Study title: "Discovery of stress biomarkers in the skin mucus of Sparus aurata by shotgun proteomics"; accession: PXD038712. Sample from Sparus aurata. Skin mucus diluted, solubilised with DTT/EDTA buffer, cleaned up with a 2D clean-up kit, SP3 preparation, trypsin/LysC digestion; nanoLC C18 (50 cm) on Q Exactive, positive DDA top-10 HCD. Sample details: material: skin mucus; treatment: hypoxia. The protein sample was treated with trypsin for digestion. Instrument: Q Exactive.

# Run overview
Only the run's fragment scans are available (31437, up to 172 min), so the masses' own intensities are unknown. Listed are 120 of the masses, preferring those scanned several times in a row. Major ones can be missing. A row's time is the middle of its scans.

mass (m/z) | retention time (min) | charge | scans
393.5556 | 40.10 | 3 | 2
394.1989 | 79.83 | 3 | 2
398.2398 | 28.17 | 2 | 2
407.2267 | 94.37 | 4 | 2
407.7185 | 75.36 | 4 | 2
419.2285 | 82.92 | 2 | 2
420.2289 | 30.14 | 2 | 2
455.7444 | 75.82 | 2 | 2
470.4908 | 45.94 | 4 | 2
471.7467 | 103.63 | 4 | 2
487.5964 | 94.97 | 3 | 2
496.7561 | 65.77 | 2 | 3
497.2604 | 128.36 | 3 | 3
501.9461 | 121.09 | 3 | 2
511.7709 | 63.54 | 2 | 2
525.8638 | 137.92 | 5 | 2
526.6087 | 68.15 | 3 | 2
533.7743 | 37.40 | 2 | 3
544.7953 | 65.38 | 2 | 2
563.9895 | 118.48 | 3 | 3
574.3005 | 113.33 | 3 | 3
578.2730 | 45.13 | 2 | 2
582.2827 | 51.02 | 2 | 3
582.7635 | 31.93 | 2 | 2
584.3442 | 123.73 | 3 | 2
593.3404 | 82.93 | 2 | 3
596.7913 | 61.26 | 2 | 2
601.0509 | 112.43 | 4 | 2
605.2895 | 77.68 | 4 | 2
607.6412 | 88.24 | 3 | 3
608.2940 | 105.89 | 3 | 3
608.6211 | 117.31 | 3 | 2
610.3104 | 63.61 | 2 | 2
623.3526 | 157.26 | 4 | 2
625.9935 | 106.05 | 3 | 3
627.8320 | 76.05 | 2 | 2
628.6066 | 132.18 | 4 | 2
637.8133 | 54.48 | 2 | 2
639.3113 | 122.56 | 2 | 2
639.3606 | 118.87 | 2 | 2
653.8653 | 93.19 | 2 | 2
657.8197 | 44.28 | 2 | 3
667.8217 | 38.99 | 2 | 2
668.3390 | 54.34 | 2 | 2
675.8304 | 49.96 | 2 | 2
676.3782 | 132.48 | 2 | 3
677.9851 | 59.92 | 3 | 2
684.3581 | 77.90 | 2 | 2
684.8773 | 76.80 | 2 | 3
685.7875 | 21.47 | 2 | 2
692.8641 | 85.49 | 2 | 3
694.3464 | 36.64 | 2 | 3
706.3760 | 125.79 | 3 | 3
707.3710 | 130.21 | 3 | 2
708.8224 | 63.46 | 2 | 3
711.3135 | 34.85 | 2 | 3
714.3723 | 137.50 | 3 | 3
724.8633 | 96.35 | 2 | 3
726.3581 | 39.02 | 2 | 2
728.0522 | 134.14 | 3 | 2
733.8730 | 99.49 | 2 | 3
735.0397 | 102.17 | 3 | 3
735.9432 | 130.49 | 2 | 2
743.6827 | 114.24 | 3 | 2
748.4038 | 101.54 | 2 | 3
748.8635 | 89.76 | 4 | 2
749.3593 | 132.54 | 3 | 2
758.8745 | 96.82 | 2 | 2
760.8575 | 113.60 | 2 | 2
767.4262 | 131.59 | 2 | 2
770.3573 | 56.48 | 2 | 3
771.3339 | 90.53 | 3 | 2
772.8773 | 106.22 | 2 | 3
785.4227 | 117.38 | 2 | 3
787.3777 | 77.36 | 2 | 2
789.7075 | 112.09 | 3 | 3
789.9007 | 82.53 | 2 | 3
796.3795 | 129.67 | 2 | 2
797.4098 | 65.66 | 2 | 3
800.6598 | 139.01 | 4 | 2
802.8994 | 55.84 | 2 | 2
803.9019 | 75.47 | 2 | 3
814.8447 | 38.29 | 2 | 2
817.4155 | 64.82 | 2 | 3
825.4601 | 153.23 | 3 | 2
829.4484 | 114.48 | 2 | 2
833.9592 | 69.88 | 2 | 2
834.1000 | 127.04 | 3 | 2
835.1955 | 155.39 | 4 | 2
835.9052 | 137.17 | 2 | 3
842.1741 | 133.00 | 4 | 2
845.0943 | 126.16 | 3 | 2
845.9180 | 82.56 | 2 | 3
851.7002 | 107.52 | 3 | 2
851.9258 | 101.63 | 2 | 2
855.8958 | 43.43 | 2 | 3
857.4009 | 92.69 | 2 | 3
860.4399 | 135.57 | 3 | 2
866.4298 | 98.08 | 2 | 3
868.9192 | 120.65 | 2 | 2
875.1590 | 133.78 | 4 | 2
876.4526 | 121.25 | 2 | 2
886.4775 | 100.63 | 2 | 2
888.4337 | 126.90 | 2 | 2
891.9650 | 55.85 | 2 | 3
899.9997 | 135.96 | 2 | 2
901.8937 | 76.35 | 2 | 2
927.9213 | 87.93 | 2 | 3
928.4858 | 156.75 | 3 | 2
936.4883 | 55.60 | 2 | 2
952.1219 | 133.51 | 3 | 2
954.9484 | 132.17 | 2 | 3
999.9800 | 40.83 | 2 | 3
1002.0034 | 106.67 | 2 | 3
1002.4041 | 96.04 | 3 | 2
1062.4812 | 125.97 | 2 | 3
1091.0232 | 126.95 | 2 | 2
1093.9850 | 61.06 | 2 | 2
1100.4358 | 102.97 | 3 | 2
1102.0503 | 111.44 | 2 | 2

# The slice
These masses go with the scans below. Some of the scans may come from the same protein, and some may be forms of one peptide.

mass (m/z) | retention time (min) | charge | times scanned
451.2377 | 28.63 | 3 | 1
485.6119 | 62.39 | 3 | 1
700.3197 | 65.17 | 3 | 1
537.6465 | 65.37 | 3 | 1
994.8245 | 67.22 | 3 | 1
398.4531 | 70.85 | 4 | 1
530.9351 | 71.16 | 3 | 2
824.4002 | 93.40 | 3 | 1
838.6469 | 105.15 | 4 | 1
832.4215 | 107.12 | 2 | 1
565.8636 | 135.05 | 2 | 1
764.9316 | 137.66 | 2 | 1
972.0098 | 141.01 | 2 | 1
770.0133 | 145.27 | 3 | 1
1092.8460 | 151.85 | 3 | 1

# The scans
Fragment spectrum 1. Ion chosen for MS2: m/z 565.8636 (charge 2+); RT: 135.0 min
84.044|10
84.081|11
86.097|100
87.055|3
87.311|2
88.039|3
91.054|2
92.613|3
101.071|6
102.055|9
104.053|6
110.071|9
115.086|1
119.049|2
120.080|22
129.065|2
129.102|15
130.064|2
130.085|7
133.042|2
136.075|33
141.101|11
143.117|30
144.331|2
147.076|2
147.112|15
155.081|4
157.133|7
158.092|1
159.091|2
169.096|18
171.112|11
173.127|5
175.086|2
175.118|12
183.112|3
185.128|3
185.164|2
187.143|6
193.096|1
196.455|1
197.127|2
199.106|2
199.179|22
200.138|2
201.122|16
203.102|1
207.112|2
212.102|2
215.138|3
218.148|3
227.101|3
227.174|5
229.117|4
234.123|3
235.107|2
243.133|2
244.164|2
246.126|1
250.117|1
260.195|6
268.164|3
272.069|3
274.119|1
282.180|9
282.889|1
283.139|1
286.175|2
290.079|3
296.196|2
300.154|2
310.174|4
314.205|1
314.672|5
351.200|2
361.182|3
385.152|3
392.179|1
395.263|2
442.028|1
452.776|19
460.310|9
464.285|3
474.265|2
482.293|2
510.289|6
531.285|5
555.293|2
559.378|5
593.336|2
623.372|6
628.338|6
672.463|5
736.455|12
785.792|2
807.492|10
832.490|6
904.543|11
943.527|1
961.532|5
Marked peaks: y1+ +K 147.112 | y2+ +Y 310.174 | y4+ +SL 510.289 | y5+ +L 623.372 | y6+ +I 736.455 | y7+ +A 807.492 | y8+ +P 904.543 | y8++ 452.776 | b2+ +LI 227.174 | b4+ +PA 395.263 | y1-H2O+ 129.102 | y1-NH3+ 130.085 | a2+ 199.179 | internal IPA 282.180 | internal ILS-H2O 296.196 | internal ILS 314.205 | internal PAILS 482.293 | Imm-K-NH3 84.081 | Imm-L/I 86.097 | Imm-Y 136.075
What it could be:
  LIPAILSLYK | very high, 99%
Another precursor seems to contribute: GLEC[+57.0215]LVSILK, 2+, precursor 566.33. Ions: b2+ 171.112 | y2+ 260.195 | b3+ 300.154 | y4+ 460.310 | y5+ 559.378 | y6+ 672.463 | y7+ 832.490 | y8+ 961.532

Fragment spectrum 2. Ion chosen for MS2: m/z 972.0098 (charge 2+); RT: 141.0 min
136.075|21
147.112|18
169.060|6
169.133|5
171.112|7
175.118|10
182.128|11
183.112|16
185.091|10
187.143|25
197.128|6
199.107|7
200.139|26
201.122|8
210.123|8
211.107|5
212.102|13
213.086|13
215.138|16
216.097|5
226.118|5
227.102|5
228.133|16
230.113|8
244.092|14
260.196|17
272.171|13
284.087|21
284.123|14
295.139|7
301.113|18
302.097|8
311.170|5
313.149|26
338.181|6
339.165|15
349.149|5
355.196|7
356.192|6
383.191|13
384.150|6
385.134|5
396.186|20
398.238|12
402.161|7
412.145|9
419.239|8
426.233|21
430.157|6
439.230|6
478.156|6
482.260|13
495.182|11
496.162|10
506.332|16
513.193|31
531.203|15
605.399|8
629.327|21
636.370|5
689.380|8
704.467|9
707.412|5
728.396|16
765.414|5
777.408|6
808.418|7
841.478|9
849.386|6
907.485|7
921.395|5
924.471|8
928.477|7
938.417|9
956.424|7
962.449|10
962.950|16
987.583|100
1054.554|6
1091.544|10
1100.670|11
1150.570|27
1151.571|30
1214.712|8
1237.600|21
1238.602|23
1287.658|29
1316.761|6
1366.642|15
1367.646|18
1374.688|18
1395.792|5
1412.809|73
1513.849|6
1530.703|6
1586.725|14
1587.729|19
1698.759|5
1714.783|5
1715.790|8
Marked peaks: y1+ +K 147.112 | y2+ +L 260.196 | y4+ +FV 506.332 | y5+ +V 605.399 | y6+ +V 704.467 | y9+ +PAD 987.583 | y10+ +I 1100.670 | y11+ +N 1214.712 | y13+ +PT 1412.809 | y14+ +T 1513.849 | y17++ +GDQ 907.485 | b3+ +EGD 302.097 | b4+ +Q 430.157 | b5+ +T 531.203 | b9+ 956.424 | y13-NH3+ 1395.792 | b2-H2O+ 169.060 | b3-H2O+ 284.087 | b4-H2O+ 412.145 | b5-H2O+ 513.193 | b9-H2O+ 938.417 | a4+ 402.161 | internal PAD 284.123 | internal PTN-H2O 295.139 | internal GDQ 301.113 | internal PTN 313.149 | internal PADV 383.191 | internal PTNI 426.233 | internal PADVV 482.260 | internal PADVVF 629.327
What it could be:
  EGDQTPTNIPADVVFVLK | very high, 99%
Another precursor seems to contribute: QVQGYESPEFMNLFPR, 2+, precursor 971.46. Ions: y1+ 175.118 | b2+ 228.133 | y2+ 272.171 | b3+ 356.192 | y3+ 419.239 | y6+ 777.408 | y7+ 924.471 | y9+ 1150.570 | y10+ 1237.600 | y11+ 1366.642 | y13+ 1586.725 | y14+ 1714.783

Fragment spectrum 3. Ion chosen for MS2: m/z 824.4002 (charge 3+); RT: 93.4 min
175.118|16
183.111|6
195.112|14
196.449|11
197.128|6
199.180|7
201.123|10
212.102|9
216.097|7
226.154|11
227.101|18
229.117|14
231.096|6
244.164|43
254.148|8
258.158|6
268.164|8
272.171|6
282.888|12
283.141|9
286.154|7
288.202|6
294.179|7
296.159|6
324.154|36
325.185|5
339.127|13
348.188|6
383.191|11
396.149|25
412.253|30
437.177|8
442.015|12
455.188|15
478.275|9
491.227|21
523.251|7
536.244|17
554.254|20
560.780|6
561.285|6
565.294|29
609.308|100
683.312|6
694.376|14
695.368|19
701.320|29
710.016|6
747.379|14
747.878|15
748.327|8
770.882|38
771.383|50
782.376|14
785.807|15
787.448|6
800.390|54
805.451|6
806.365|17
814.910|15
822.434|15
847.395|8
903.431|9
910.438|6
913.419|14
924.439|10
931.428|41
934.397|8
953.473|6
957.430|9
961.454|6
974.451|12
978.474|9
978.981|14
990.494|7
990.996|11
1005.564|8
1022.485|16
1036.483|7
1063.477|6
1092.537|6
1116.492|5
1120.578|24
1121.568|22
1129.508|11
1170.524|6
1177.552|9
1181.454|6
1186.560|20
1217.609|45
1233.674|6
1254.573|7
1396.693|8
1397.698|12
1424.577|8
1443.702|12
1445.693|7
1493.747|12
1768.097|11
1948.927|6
Marked peaks: y2+ +PK 244.164 | y4+ +PA 412.253 | y7+ +GPE 695.368 | y7++ 348.188 | y9+ +ND 924.439 | y11++ +PV 560.780 | y12+ +P 1217.609 | y12++ 609.308 | y14+ +PE 1443.702 | y15++ +P 770.882 | b4+ 455.188 | b5+ +V 554.254 | b6+ +F 701.320 | b7+ +V 800.390 | b8+ +M 931.428 | b11+ +PPE 1254.573 | y2-H2O+ 226.154 | b4-H2O+ 437.177 | b5-H2O+ 536.244 | b6-H2O+ 683.312 | b7-H2O+ 782.376 | b8-H2O+ 913.419 | b18-NH3++ 957.430 | a8+ 903.431 | internal PPV 294.179 | internal PPE 324.154 | internal PPVND 523.251 | y11++ isotope 561.285 | y15++ isotope 771.383
What it could be:
  SEHTVFVMPPEPPVNDGPEPAPK | very high, 99%

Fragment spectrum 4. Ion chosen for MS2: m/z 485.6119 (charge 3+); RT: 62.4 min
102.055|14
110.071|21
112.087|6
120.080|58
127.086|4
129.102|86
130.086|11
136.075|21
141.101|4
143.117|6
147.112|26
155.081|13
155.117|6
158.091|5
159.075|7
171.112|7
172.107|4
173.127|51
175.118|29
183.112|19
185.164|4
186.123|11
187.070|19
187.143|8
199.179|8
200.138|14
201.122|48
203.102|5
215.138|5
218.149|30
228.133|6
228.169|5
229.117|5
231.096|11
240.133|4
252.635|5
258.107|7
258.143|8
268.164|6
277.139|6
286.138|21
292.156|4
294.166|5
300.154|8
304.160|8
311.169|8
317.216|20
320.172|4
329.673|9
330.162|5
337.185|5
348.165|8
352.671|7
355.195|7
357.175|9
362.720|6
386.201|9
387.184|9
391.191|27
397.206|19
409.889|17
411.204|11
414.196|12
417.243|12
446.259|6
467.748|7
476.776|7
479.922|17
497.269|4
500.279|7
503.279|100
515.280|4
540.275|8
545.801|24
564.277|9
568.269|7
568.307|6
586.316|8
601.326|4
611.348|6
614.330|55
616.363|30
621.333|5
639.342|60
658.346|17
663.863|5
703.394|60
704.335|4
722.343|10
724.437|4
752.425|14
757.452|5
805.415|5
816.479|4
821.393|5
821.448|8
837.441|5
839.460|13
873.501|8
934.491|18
Marked peaks: y1+ +K 147.112 | y2+ +A 218.149 | y3+ +V 317.216 | y4+ +E 446.259 | y5+ +G 503.279 | y6+ +I 616.363 | y7+ +S 703.394 | y8+ +L 816.479 | y9+ +G 873.501 | y13++ 614.330 | y13+++ 409.889 | b2+ +VK 228.169 | b7+ 639.342 | b7++ 320.172 | b8+ +L 752.425 | b9+ +S 839.460 | b10++ +I 476.776 | y1-H2O+ 129.102 | y1-NH3+ 130.086 | y2-H2O+ 200.138 | y2-NH3+ 201.122 | b3-NH3+ 268.164 | b4-NH3+ 397.206 | b7-H2O+ 621.333 | b7-H2O++ 311.169 | b9-H2O+ 821.448 | a7+ 611.348 | internal GLS-H2O 240.133 | internal GEA 258.107 | internal GLS 258.143 | internal GEV 286.138 | internal IGE 300.154 | internal PGLS 355.195 | internal GEVA 357.175 | internal KGEA 386.201 | internal SIGE 387.184 | Imm-E 102.055
What it could be:
  VKGEAPGLSIGEVAK | very high, 99%

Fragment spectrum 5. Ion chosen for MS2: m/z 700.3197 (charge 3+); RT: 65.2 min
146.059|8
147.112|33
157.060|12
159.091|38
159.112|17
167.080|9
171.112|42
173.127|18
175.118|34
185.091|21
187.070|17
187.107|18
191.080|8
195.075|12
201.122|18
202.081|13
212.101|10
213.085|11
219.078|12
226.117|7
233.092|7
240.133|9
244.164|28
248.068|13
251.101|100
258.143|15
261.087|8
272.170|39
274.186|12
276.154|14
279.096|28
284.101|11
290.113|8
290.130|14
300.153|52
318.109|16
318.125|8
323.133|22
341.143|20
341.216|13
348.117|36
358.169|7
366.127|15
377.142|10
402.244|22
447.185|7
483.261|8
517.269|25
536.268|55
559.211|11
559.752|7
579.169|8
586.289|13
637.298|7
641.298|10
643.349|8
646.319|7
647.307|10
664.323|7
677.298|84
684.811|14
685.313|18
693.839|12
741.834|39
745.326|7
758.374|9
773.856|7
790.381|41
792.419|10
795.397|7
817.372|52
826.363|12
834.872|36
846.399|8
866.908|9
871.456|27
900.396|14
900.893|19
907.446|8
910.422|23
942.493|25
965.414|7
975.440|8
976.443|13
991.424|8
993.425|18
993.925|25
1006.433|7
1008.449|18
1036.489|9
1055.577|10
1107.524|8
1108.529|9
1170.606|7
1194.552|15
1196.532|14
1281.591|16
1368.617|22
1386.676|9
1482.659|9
Marked peaks: y1+ +K 147.112 | y2+ +E 276.154 | y4+ +PY 536.268 | y5+ +Q 664.323 | y6+ +K 792.419 | y7+ +D 907.446 | y8+ +E 1036.489 | y9+ +A 1107.524 | y10+ +S 1194.552 | y11+ +S 1281.591 | y11++ 641.298 | y12+ +S 1368.617 | y12++ 684.811 | y13+ +N 1482.659 | y13++ 741.834 | y14++ +W 834.872 | y15++ +M 900.396 | y17++ +GE 993.425 | b2+ +LG 171.112 | b3+ +E 300.153 | y2-H2O+ 258.143 | y5-H2O+ 646.319 | y14-NH3++ 826.363 | internal GEM 318.109 | internal KQPY 517.269 | Imm-W 159.091 | y12++ isotope 685.313 | y15++ isotope 900.893 | y17++ isotope 993.925 | y9+ isotope 1108.529
What it could be:
  LGEMWNSSSAEDKQPYEK | very high, 99%

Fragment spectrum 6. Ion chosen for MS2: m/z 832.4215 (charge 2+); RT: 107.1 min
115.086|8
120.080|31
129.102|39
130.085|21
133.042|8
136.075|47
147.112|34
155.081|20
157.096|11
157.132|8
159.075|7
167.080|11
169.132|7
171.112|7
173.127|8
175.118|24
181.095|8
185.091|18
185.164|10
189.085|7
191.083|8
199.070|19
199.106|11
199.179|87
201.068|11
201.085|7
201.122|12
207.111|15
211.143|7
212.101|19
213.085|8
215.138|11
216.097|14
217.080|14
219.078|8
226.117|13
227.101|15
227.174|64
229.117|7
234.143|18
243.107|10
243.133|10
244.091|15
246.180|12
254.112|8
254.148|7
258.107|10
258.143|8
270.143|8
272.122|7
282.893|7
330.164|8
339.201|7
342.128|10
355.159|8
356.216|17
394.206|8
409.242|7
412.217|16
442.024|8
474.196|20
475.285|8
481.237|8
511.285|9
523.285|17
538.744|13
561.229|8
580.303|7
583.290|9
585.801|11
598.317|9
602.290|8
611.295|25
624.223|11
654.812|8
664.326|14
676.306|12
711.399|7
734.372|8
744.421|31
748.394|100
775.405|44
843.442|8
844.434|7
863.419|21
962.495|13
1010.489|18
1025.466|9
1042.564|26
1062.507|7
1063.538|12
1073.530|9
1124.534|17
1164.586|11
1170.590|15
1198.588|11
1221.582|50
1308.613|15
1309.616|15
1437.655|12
Marked peaks: y1+ +K 147.112 | y2+ +V 246.180 | y3+ +Y 409.242 | y4+ +N 523.285 | y6+ +PQ 748.394 | y7+ +D 863.419 | y8+ +F 1010.489 | y9+ +N 1124.534 | y10+ +P 1221.582 | y10++ 611.295 | y11+ +S 1308.613 | y11++ 654.812 | y12+ +E 1437.655 | b2+ +LL 227.174 | b3+ +E 356.216 | y1-H2O+ 129.102 | y1-NH3+ 130.085 | y10-H2O++ 602.290 | a2+ 199.179 | internal LES 330.164 | internal PNFD 474.196 | Imm-F 120.080 | Imm-Y 136.075 | y11+ isotope 1309.616
What it could be:
  LLESPNFDPQNYVK | very high, 99%

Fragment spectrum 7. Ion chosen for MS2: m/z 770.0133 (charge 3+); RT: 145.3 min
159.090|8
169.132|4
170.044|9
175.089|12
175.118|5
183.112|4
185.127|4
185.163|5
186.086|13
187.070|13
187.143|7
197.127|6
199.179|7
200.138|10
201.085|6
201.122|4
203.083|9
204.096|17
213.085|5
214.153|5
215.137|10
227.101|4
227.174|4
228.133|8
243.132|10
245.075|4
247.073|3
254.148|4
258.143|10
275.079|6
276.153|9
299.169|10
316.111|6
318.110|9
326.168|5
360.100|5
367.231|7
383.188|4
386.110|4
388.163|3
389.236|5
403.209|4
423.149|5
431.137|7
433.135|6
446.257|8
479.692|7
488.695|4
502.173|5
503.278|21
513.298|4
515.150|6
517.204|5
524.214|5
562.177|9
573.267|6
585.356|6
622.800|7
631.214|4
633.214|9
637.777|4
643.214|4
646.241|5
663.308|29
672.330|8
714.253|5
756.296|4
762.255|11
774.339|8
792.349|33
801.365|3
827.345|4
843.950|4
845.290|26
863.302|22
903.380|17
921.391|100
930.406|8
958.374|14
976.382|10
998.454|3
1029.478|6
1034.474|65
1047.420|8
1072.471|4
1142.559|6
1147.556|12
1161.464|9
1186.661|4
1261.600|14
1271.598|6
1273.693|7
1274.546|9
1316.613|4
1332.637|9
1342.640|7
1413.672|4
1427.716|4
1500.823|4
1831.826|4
Marked peaks: y2+ +EK 276.153 | y3+ +L 389.236 | y4+ +G 446.257 | y5+ +G 503.278 | y6+ +C[+57.0215] 663.308 | y7+ +E 792.349 | y8+ +E 921.391 | y9+ +I 1034.474 | y10+ +L 1147.556 | y11+ +N 1261.600 | y12+ +A 1332.637 | b2+ +MA 203.083 | b3+ +D 318.110 | b4+ +D 433.135 | b5+ +E 562.177 | b6+ +A 633.214 | b7+ +E 762.255 | b8+ +T 863.302 | b9+ +I 976.382 | b10+ +A 1047.420 | b11+ +N 1161.464 | b12+ +L 1274.546 | y2-H2O+ 258.143 | y7-H2O+ 774.339 | y7-NH3++ 388.163 | y8-H2O+ 903.380 | y13-H2O+ 1427.716 | b8-H2O+ 845.290 | b9-H2O+ 958.374 | a2+ 175.089 | internal IA 185.127 | internal AN 186.086 | internal AD 187.070 | internal TI-CO 187.143 | internal TI-H2O 197.127 | internal LI-CO 199.179 | internal NL-CO 200.138 | internal EA 201.085 | internal TI 215.137 | internal LI 227.174 | internal NL 228.133 | internal IE 243.132 | internal DE 245.075 | internal C[+57.0215]GG 275.079 | internal IAN 299.169 | internal DEA 316.111 | internal DDE 360.100 | internal ADDE 431.137
What it could be:
  MADDEAETIANLIEEC[+57.0215]GGLEK | very high, 99%

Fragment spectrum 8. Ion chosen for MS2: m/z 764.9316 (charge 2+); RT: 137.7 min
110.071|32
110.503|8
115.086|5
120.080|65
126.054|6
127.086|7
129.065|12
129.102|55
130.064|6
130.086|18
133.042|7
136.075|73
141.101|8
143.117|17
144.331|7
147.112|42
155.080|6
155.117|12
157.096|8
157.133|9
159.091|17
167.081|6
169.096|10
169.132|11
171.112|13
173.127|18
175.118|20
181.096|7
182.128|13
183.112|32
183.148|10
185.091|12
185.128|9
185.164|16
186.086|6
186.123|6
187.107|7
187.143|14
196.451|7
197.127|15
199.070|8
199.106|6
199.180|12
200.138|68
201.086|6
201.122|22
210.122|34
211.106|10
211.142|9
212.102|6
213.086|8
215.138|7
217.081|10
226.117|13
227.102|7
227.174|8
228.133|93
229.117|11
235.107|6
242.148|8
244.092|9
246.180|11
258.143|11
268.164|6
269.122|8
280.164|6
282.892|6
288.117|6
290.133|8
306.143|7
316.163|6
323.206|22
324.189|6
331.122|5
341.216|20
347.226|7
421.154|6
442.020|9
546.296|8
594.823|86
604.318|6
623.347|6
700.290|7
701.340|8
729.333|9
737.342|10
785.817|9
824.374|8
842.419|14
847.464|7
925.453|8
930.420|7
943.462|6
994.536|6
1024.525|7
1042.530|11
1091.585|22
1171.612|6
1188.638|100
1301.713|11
Marked peaks: y1+ +K 147.112 | y2+ +V 246.180 | y3+ +T 347.226 | y7+ 847.464 | y8+ +F 994.536 | y9+ +P 1091.585 | y9++ 546.296 | y10+ +P 1188.638 | y10++ 594.823 | y11+ +I 1301.713 | b2+ +QV 228.133 | b3+ +I 341.216 | b7+ 842.419 | y1-H2O+ 129.102 | y1-NH3+ 130.086 | y10-NH3+ 1171.612 | b2-H2O+ 210.122 | b2-NH3+ 211.106 | b3-H2O+ 323.206 | b3-NH3+ 324.189 | a2+ 200.138 | internal TV-CO 173.127 | internal TV-H2O 183.112 | internal IP-CO 183.148 | internal LT-CO 187.143 | internal LT-H2O 197.127 | internal LL-CO 199.180 | internal TV 201.122 | internal IP 211.142 | internal LT 215.138 | internal LL 227.174 | internal PPFC[+57.0215]NL 729.333 | Imm-F 120.080 | Imm-C(cam) 133.042
What it could be:
  QVIPPFC[+57.0215]NLLTVK | very high, 99%

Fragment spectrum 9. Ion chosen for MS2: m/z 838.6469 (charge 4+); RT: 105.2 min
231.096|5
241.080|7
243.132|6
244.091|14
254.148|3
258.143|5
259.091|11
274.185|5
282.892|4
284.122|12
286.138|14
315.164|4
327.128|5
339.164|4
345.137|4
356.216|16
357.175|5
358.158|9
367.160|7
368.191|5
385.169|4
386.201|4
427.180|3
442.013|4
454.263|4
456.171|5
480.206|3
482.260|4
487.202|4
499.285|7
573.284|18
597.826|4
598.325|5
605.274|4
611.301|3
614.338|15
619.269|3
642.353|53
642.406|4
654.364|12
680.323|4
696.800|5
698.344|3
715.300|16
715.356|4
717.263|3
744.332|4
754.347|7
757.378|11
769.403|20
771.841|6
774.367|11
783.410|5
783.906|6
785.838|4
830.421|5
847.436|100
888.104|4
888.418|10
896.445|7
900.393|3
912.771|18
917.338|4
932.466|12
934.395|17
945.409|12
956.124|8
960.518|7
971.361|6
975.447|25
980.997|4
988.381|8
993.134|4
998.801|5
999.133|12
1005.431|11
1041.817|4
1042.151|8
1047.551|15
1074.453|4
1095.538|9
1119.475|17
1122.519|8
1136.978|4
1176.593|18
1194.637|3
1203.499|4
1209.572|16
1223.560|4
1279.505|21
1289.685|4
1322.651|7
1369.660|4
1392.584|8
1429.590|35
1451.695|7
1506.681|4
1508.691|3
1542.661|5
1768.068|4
Marked peaks: y5+ 605.274 | y9+ 945.409 | y10+ +E 1074.453 | y11+ +E 1203.499 | y13+ +PE 1429.590 | y13++ 715.300 | y14+ +L 1542.661 | y14++ 771.841 | y25+++ 912.771 | y27+++ +EE 998.801 | y28+++ +E 1041.817 | b3+ +DLE 358.158 | b4+ +E 487.202 | y2-H2O+ 258.143 | b16-H2O++ 896.445 | b22-H2O++ 1223.560 | y27+++ isotope 999.133 | y28+++ isotope 1042.151
What it could be:
  DLEEEPEDDRGLILGKLPEEEGPGEAEEEK | high, 90%
Another precursor seems to contribute: DGILC[+57.0215]NAC[+57.0215]C[+57.0215]PGWVR, 2+, precursor 839.37. Ions: y2+ 274.185 | b3+ 286.138 | y5+ 614.338 | b7+ 744.332 | y6+ 774.367 | y7+ 934.395 | y8+ 1005.431 | y9+ 1119.475 | y10+ 1279.505 | y11+ 1392.584

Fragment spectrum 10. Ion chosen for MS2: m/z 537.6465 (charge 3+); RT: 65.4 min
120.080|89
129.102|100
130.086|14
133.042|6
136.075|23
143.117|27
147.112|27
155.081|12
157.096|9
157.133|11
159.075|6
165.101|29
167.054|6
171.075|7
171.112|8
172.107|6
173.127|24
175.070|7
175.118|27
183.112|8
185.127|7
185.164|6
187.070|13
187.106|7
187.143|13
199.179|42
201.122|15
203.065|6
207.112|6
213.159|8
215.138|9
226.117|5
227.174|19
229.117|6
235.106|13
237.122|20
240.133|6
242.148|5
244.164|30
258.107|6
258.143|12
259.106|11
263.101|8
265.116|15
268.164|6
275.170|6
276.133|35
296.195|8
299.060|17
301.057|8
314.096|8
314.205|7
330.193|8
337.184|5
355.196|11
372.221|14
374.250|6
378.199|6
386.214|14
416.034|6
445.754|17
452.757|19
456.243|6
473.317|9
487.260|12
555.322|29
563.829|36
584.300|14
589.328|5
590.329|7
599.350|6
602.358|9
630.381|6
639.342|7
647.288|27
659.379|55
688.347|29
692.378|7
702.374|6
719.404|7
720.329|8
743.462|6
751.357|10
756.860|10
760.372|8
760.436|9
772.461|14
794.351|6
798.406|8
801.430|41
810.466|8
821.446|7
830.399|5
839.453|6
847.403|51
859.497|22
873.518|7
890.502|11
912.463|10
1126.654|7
Compared with scan 4, the neutral mass is about 156.10 Da heavier. The peaks in common include scan 4's b7+ and b9+. Moved by the same mass: that scan's y2+ to 374.250 (y3+ here), y3+ to 473.317 (y4+ here), y4+ to 602.358 (y5+ here), y5+ to 659.379 (y6+ here), y6+ to 772.461 (y7+ here).
Marked peaks: y1+ +R 175.118 | y3+ +AK 374.250 | y4+ +V 473.317 | y5+ +E 602.358 | y6+ +G 659.379 | y6++ 330.193 | y7+ +I 772.461 | y8+ +S 859.497 | y11+ +PGL 1126.654 | y11++ 563.829 | y12++ +A 599.350 | y14++ +GE 692.378 | b7+ 639.342 | b9+ +LS 839.453 | y11-NH3++ 555.322 | b3-NH3+ 268.164 | b9-H2O+ 821.446
What it could be:
  VKGEAPGLSIGEVAKR | very high, 99%

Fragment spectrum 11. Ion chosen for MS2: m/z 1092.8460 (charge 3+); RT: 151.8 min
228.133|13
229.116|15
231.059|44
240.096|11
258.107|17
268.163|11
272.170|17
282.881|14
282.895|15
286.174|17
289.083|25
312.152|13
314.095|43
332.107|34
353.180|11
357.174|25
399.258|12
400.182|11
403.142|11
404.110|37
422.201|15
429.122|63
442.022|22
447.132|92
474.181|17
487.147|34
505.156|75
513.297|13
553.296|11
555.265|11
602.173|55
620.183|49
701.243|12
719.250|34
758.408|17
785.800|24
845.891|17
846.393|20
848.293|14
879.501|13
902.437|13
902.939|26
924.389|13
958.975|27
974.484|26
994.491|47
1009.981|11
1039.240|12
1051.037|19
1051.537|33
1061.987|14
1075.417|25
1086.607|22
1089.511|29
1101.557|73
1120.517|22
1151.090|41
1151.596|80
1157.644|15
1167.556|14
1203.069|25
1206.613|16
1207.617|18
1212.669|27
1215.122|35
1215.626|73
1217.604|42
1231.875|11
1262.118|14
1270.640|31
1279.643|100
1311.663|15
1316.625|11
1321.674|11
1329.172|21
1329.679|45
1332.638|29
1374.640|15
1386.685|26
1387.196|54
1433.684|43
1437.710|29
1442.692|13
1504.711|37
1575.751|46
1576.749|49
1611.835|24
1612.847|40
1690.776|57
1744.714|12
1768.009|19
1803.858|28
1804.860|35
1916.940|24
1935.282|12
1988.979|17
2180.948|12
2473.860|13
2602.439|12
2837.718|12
Marked peaks: y6+ 758.408 | y8+ +SE 974.484 | y9+ +D 1089.511 | y10+ +K 1217.604 | y11+ +D 1332.638 | y12+ +T 1433.684 | y13+ +A 1504.711 | y14+ +A 1575.751 | y15+ +D 1690.776 | y15++ 845.891 | y16+ +L 1803.858 | y16++ 902.437 | y17+ +L 1916.940 | y17++ 958.975 | y18++ +A 994.491 | y19++ +L 1051.037 | y20++ +T 1101.557 | y21++ +V 1151.090 | y22++ +Q 1215.122 | y23++ +E 1279.643 | y24++ +V 1329.172 | y25++ +D 1386.685 | b2+ +[+42.0106]-MD 289.083 | b3+ +D 404.110 | b4+ +T 505.156 | b5+ +D 620.183 | b6+ +V 719.250 | b7+ +E 848.293 | b9+ +QV 1075.417 | y22-NH3++ 1206.613 | y23-H2O++ 1270.640 | b4-H2O+ 487.147 | b5-H2O+ 602.173 | b6-H2O+ 701.243 | internal QV 228.133 | internal VE 229.116 | internal DD 231.059 | internal EQ-H2O 240.096 | internal EQ 258.107 | internal TLA-H2O 268.163 | internal TLA 286.174 | internal DDT-H2O 314.095 | internal DDT 332.107 | internal VEQ 357.174 | internal TLAL 399.258 | internal DDTD 447.132 | y15++ isotope 846.393 | y16++ isotope 902.939 | y19++ isotope 1051.537 | y21++ isotope 1151.596 | y22++ isotope 1215.626 | y24++ isotope 1329.679 | y25++ isotope 1387.196 | y14+ isotope 1576.749 | y16+ isotope 1804.860
What it could be:
  [+42.0106]-MDDTDVEQVTLALLDAATDKDSEVQEQVR | high, 90%

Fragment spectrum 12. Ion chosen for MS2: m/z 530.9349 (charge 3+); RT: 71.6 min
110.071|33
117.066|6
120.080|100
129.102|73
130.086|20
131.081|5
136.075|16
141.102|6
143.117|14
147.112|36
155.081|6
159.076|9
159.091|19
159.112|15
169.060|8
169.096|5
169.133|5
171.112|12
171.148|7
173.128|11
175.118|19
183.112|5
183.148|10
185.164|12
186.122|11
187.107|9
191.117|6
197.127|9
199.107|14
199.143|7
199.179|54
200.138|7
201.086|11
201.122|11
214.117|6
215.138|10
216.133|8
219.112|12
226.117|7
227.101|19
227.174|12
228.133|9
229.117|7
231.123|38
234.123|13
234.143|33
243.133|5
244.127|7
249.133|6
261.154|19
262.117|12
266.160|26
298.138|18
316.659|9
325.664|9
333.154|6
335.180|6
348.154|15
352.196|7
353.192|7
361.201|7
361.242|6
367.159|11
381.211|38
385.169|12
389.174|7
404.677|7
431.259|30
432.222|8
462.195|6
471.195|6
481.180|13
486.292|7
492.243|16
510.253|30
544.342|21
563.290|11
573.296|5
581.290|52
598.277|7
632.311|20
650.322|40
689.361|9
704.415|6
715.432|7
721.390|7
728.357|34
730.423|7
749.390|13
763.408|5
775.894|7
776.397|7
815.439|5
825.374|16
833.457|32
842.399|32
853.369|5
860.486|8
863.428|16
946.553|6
Marked peaks: y1+ +K 147.112 | y2+ +S 234.143 | y3+ +F 381.211 | y4+ +E 510.253 | y5+ +A 581.290 | y6+ +F 728.357 | y7+ +N 842.399 | b2+ +KH 266.160 | b5+ +PEA 563.290 | b6+ +S 650.322 | b6++ 325.664 | b7+ +V 749.390 | b8+ +N 863.428 | b8++ 432.222 | y1-H2O+ 129.102 | y1-NH3+ 130.086 | y2-H2O+ 216.133 | y4-H2O+ 492.243 | y7-NH3+ 825.374 | b2-NH3+ 249.133 | b6-H2O+ 632.311 | b6-H2O++ 316.659 | a7+ 721.390 | internal AS-CO 131.081 | internal AS 159.076 | internal SV-CO 159.112 | internal SV-H2O 169.096 | internal VN-CO 186.122 | internal SV 187.107 | internal FA-CO 191.117 | internal PE-CO 199.107 | internal EA 201.086 | internal VN 214.117 | internal FA 219.112 | internal PE 227.101 | internal NF-CO 234.123 | internal NF 262.117 | internal PEA 298.138 | internal NFA 333.154 | internal FAE 348.154 | internal PEAS 385.169 | internal NFAE 462.195 | internal PEASVN 598.277 | Imm-H 110.071 | Imm-F 120.080
What it could be:
  KHPEASVNFAEFSK | very high, 99%

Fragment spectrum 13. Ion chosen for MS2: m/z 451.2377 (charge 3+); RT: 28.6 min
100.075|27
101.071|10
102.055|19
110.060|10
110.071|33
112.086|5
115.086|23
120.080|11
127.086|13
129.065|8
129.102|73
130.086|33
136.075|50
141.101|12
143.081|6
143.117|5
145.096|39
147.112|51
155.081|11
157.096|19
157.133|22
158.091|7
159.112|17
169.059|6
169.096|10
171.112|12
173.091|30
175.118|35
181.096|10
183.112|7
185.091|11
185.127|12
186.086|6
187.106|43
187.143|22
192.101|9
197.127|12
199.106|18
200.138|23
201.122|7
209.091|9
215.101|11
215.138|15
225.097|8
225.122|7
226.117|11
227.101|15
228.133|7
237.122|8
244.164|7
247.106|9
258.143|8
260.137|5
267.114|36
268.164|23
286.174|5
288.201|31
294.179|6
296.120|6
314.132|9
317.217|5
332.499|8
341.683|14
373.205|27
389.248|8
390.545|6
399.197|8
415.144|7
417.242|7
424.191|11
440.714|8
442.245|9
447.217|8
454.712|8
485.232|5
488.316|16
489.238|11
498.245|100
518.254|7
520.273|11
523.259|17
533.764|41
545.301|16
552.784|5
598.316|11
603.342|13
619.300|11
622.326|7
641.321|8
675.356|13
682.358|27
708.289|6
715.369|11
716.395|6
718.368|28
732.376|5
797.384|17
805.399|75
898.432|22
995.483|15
Marked peaks: y1+ +R 175.118 | y2+ +I 288.201 | y3+ +E 417.242 | y4+ +Q 545.301 | y5+ +H 682.358 | y5++ 341.683 | y6+ +D 797.384 | y6++ 399.197 | y7+ +T 898.432 | y8+ +P 995.483 | y8++ 498.245 | y9++ +A 533.764 | b2+ +AT 173.091 | b3+ +L 286.174 | y1-NH3+ 158.091 | y7-H2O++ 440.714 | y8-H2O++ 489.238 | b2-H2O+ 155.081 | b3-H2O+ 268.164 | a2+ 145.096 | internal PTD-H2O 296.120 | internal PTD 314.132 | internal PTDHQE 708.289 | Imm-Q 101.071 | Imm-E 102.055 | Imm-H 110.071 | Imm-R-NH3 112.086
What it could be:
  ATLAPTDHQEIR | very high, 99%

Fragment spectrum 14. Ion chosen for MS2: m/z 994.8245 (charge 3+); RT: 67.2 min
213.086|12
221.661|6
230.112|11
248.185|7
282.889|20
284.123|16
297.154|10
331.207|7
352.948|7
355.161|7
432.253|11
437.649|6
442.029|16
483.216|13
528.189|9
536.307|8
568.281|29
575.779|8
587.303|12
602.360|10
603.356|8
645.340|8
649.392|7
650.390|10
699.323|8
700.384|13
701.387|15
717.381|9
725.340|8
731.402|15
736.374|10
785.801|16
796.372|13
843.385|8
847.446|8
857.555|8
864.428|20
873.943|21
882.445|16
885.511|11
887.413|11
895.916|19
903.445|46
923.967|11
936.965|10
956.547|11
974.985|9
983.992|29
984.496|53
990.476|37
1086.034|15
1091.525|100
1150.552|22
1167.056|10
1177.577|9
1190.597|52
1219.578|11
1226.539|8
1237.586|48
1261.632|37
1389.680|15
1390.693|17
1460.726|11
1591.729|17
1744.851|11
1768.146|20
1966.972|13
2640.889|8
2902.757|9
Marked peaks: no ion series assigned
What it could be: none found
A peptide near this m/z would explain some peaks: GRQPEPAQSGAASPDAAQAVTSGDEAVTGVR, 3+, precursor 994.16. Ions: y3+ 331.207 | b5+ 568.281 | y6+ 602.360 | y7+ 731.402 | b7+ 736.374 | b8+ 864.428 | y11+ 1091.525 | b12+ 1150.552 | y12+ 1190.597 | b13+ 1237.586 | y13+ 1261.632 | y15+ 1460.726

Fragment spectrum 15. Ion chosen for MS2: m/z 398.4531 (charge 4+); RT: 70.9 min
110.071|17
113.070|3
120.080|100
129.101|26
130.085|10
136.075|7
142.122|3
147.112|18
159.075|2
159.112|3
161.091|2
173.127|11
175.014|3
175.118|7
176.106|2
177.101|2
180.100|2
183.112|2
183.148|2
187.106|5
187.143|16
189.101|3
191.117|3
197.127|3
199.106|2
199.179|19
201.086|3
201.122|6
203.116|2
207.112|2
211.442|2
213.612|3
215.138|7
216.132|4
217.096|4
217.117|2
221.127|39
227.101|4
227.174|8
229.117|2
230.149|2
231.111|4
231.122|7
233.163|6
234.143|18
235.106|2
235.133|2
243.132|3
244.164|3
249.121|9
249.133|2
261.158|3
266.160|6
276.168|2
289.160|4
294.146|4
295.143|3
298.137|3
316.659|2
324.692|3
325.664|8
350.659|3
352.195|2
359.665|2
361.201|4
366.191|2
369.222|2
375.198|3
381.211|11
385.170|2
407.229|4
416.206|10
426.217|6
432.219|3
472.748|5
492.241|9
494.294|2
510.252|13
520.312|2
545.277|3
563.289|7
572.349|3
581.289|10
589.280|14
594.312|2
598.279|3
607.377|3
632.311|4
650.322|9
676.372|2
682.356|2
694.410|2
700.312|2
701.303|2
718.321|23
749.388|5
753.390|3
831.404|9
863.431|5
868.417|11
The same neutral mass as scan 12, in a different charge state. The peaks in common include scan 12's b7+, b8+, b8++, y1+, y2+, y3+, y4+ and y5+.
Marked peaks: y1+ +K 147.112 | y2+ +S 234.143 | y3+ +F 381.211 | y4+ +E 510.252 | y5+ +A 581.289 | b2+ +KH 266.160 | b5+ +PEA 563.289 | b6+ +S 650.322 | b6++ 325.664 | b7+ +V 749.388 | b7++ 375.198 | b8+ +N 863.431 | b8++ 432.219 | y1-H2O+ 129.101 | y1-NH3+ 130.085 | y2-H2O+ 216.132 | y2-NH3+ 217.117 | y4-H2O+ 492.241 | b2-NH3+ 249.133 | b5-H2O+ 545.277 | b6-H2O+ 632.311 | b6-H2O++ 316.659 | b7-H2O++ 366.191 | internal AS 159.075 | internal SV-CO 159.112 | internal SV 187.106 | internal PE-CO 199.106 | internal EA 201.086 | internal FS-CO 207.112 | internal FS-H2O 217.096 | internal PE 227.101 | internal FS 235.106 | internal PEA 298.137 | internal PEAS 385.170 | internal PEASVN 598.279 | Imm-H 110.071 | Imm-F 120.080
What it could be:
  KHPEASVNFAEFSK | very high, 99%

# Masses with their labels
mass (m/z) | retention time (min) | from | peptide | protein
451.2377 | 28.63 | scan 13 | ATLAPTDHQEIR | DENND4C
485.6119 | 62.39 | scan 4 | VKGEAPGLSIGEVAK | High mobility group-T protein-like (A0A671YGC2)
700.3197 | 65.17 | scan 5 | LGEMWNSSSAEDKQPYEK | a variant or close relative of High mobility group-T protein-like (A0A671YGC2)
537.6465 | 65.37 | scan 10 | VKGEAPGLSIGEVAKR | High mobility group-T protein-like (A0A671YGC2)
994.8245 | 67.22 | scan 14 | unknown | -
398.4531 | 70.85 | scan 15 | KHPEASVNFAEFSK | High mobility group-T protein-like (A0A671YGC2)
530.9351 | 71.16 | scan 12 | KHPEASVNFAEFSK | High mobility group-T protein-like (A0A671YGC2)
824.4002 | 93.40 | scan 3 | SEHTVFVMPPEPPVNDGPEPAPK | DENND4C
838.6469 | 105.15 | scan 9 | DLEEEPEDDRGLILGKLPEEEGPGEAEEEK | DENND4C
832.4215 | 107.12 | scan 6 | LLESPNFDPQNYVK | EXOC8
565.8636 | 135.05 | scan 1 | LIPAILSLYK | mroh1
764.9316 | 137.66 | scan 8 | QVIPPFC[+57.0215]NLLTVK | KPNA4
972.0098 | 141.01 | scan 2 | EGDQTPTNIPADVVFVLK | dnajb1b
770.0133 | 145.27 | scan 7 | MADDEAETIANLIEEC[+57.0215]GGLEK | KPNA4
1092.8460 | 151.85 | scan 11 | [+42.0106]-MDDTDVEQVTLALLDAATDKDSEVQEQVR | mroh1

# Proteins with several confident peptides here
- Scans 1 and 11: 2 peptides of Maestro heat-like repeat family member 1 (mroh1, A0A671WT89). These scans cover residues 1-29 and 266-275 of its 1636 residues.
- Scans 3, 9 and 13: 3 peptides of DENN domain containing 4C (DENND4C, A0A671YX40). These scans cover residues 684-706, 1143-1172 and 1811-1822 of its 1925 residues.
- Scans 4, 5, 10, 12 and 15: 4 peptides of High mobility group-T protein-like (LOC115594324, A0A671YGC2) or of its close relatives.
- Scans 7 and 8: 2 peptides of Importin subunit alpha (KPNA4, A0A671UXN6). These scans cover residues 414-426 and 444-464 of its 523 residues.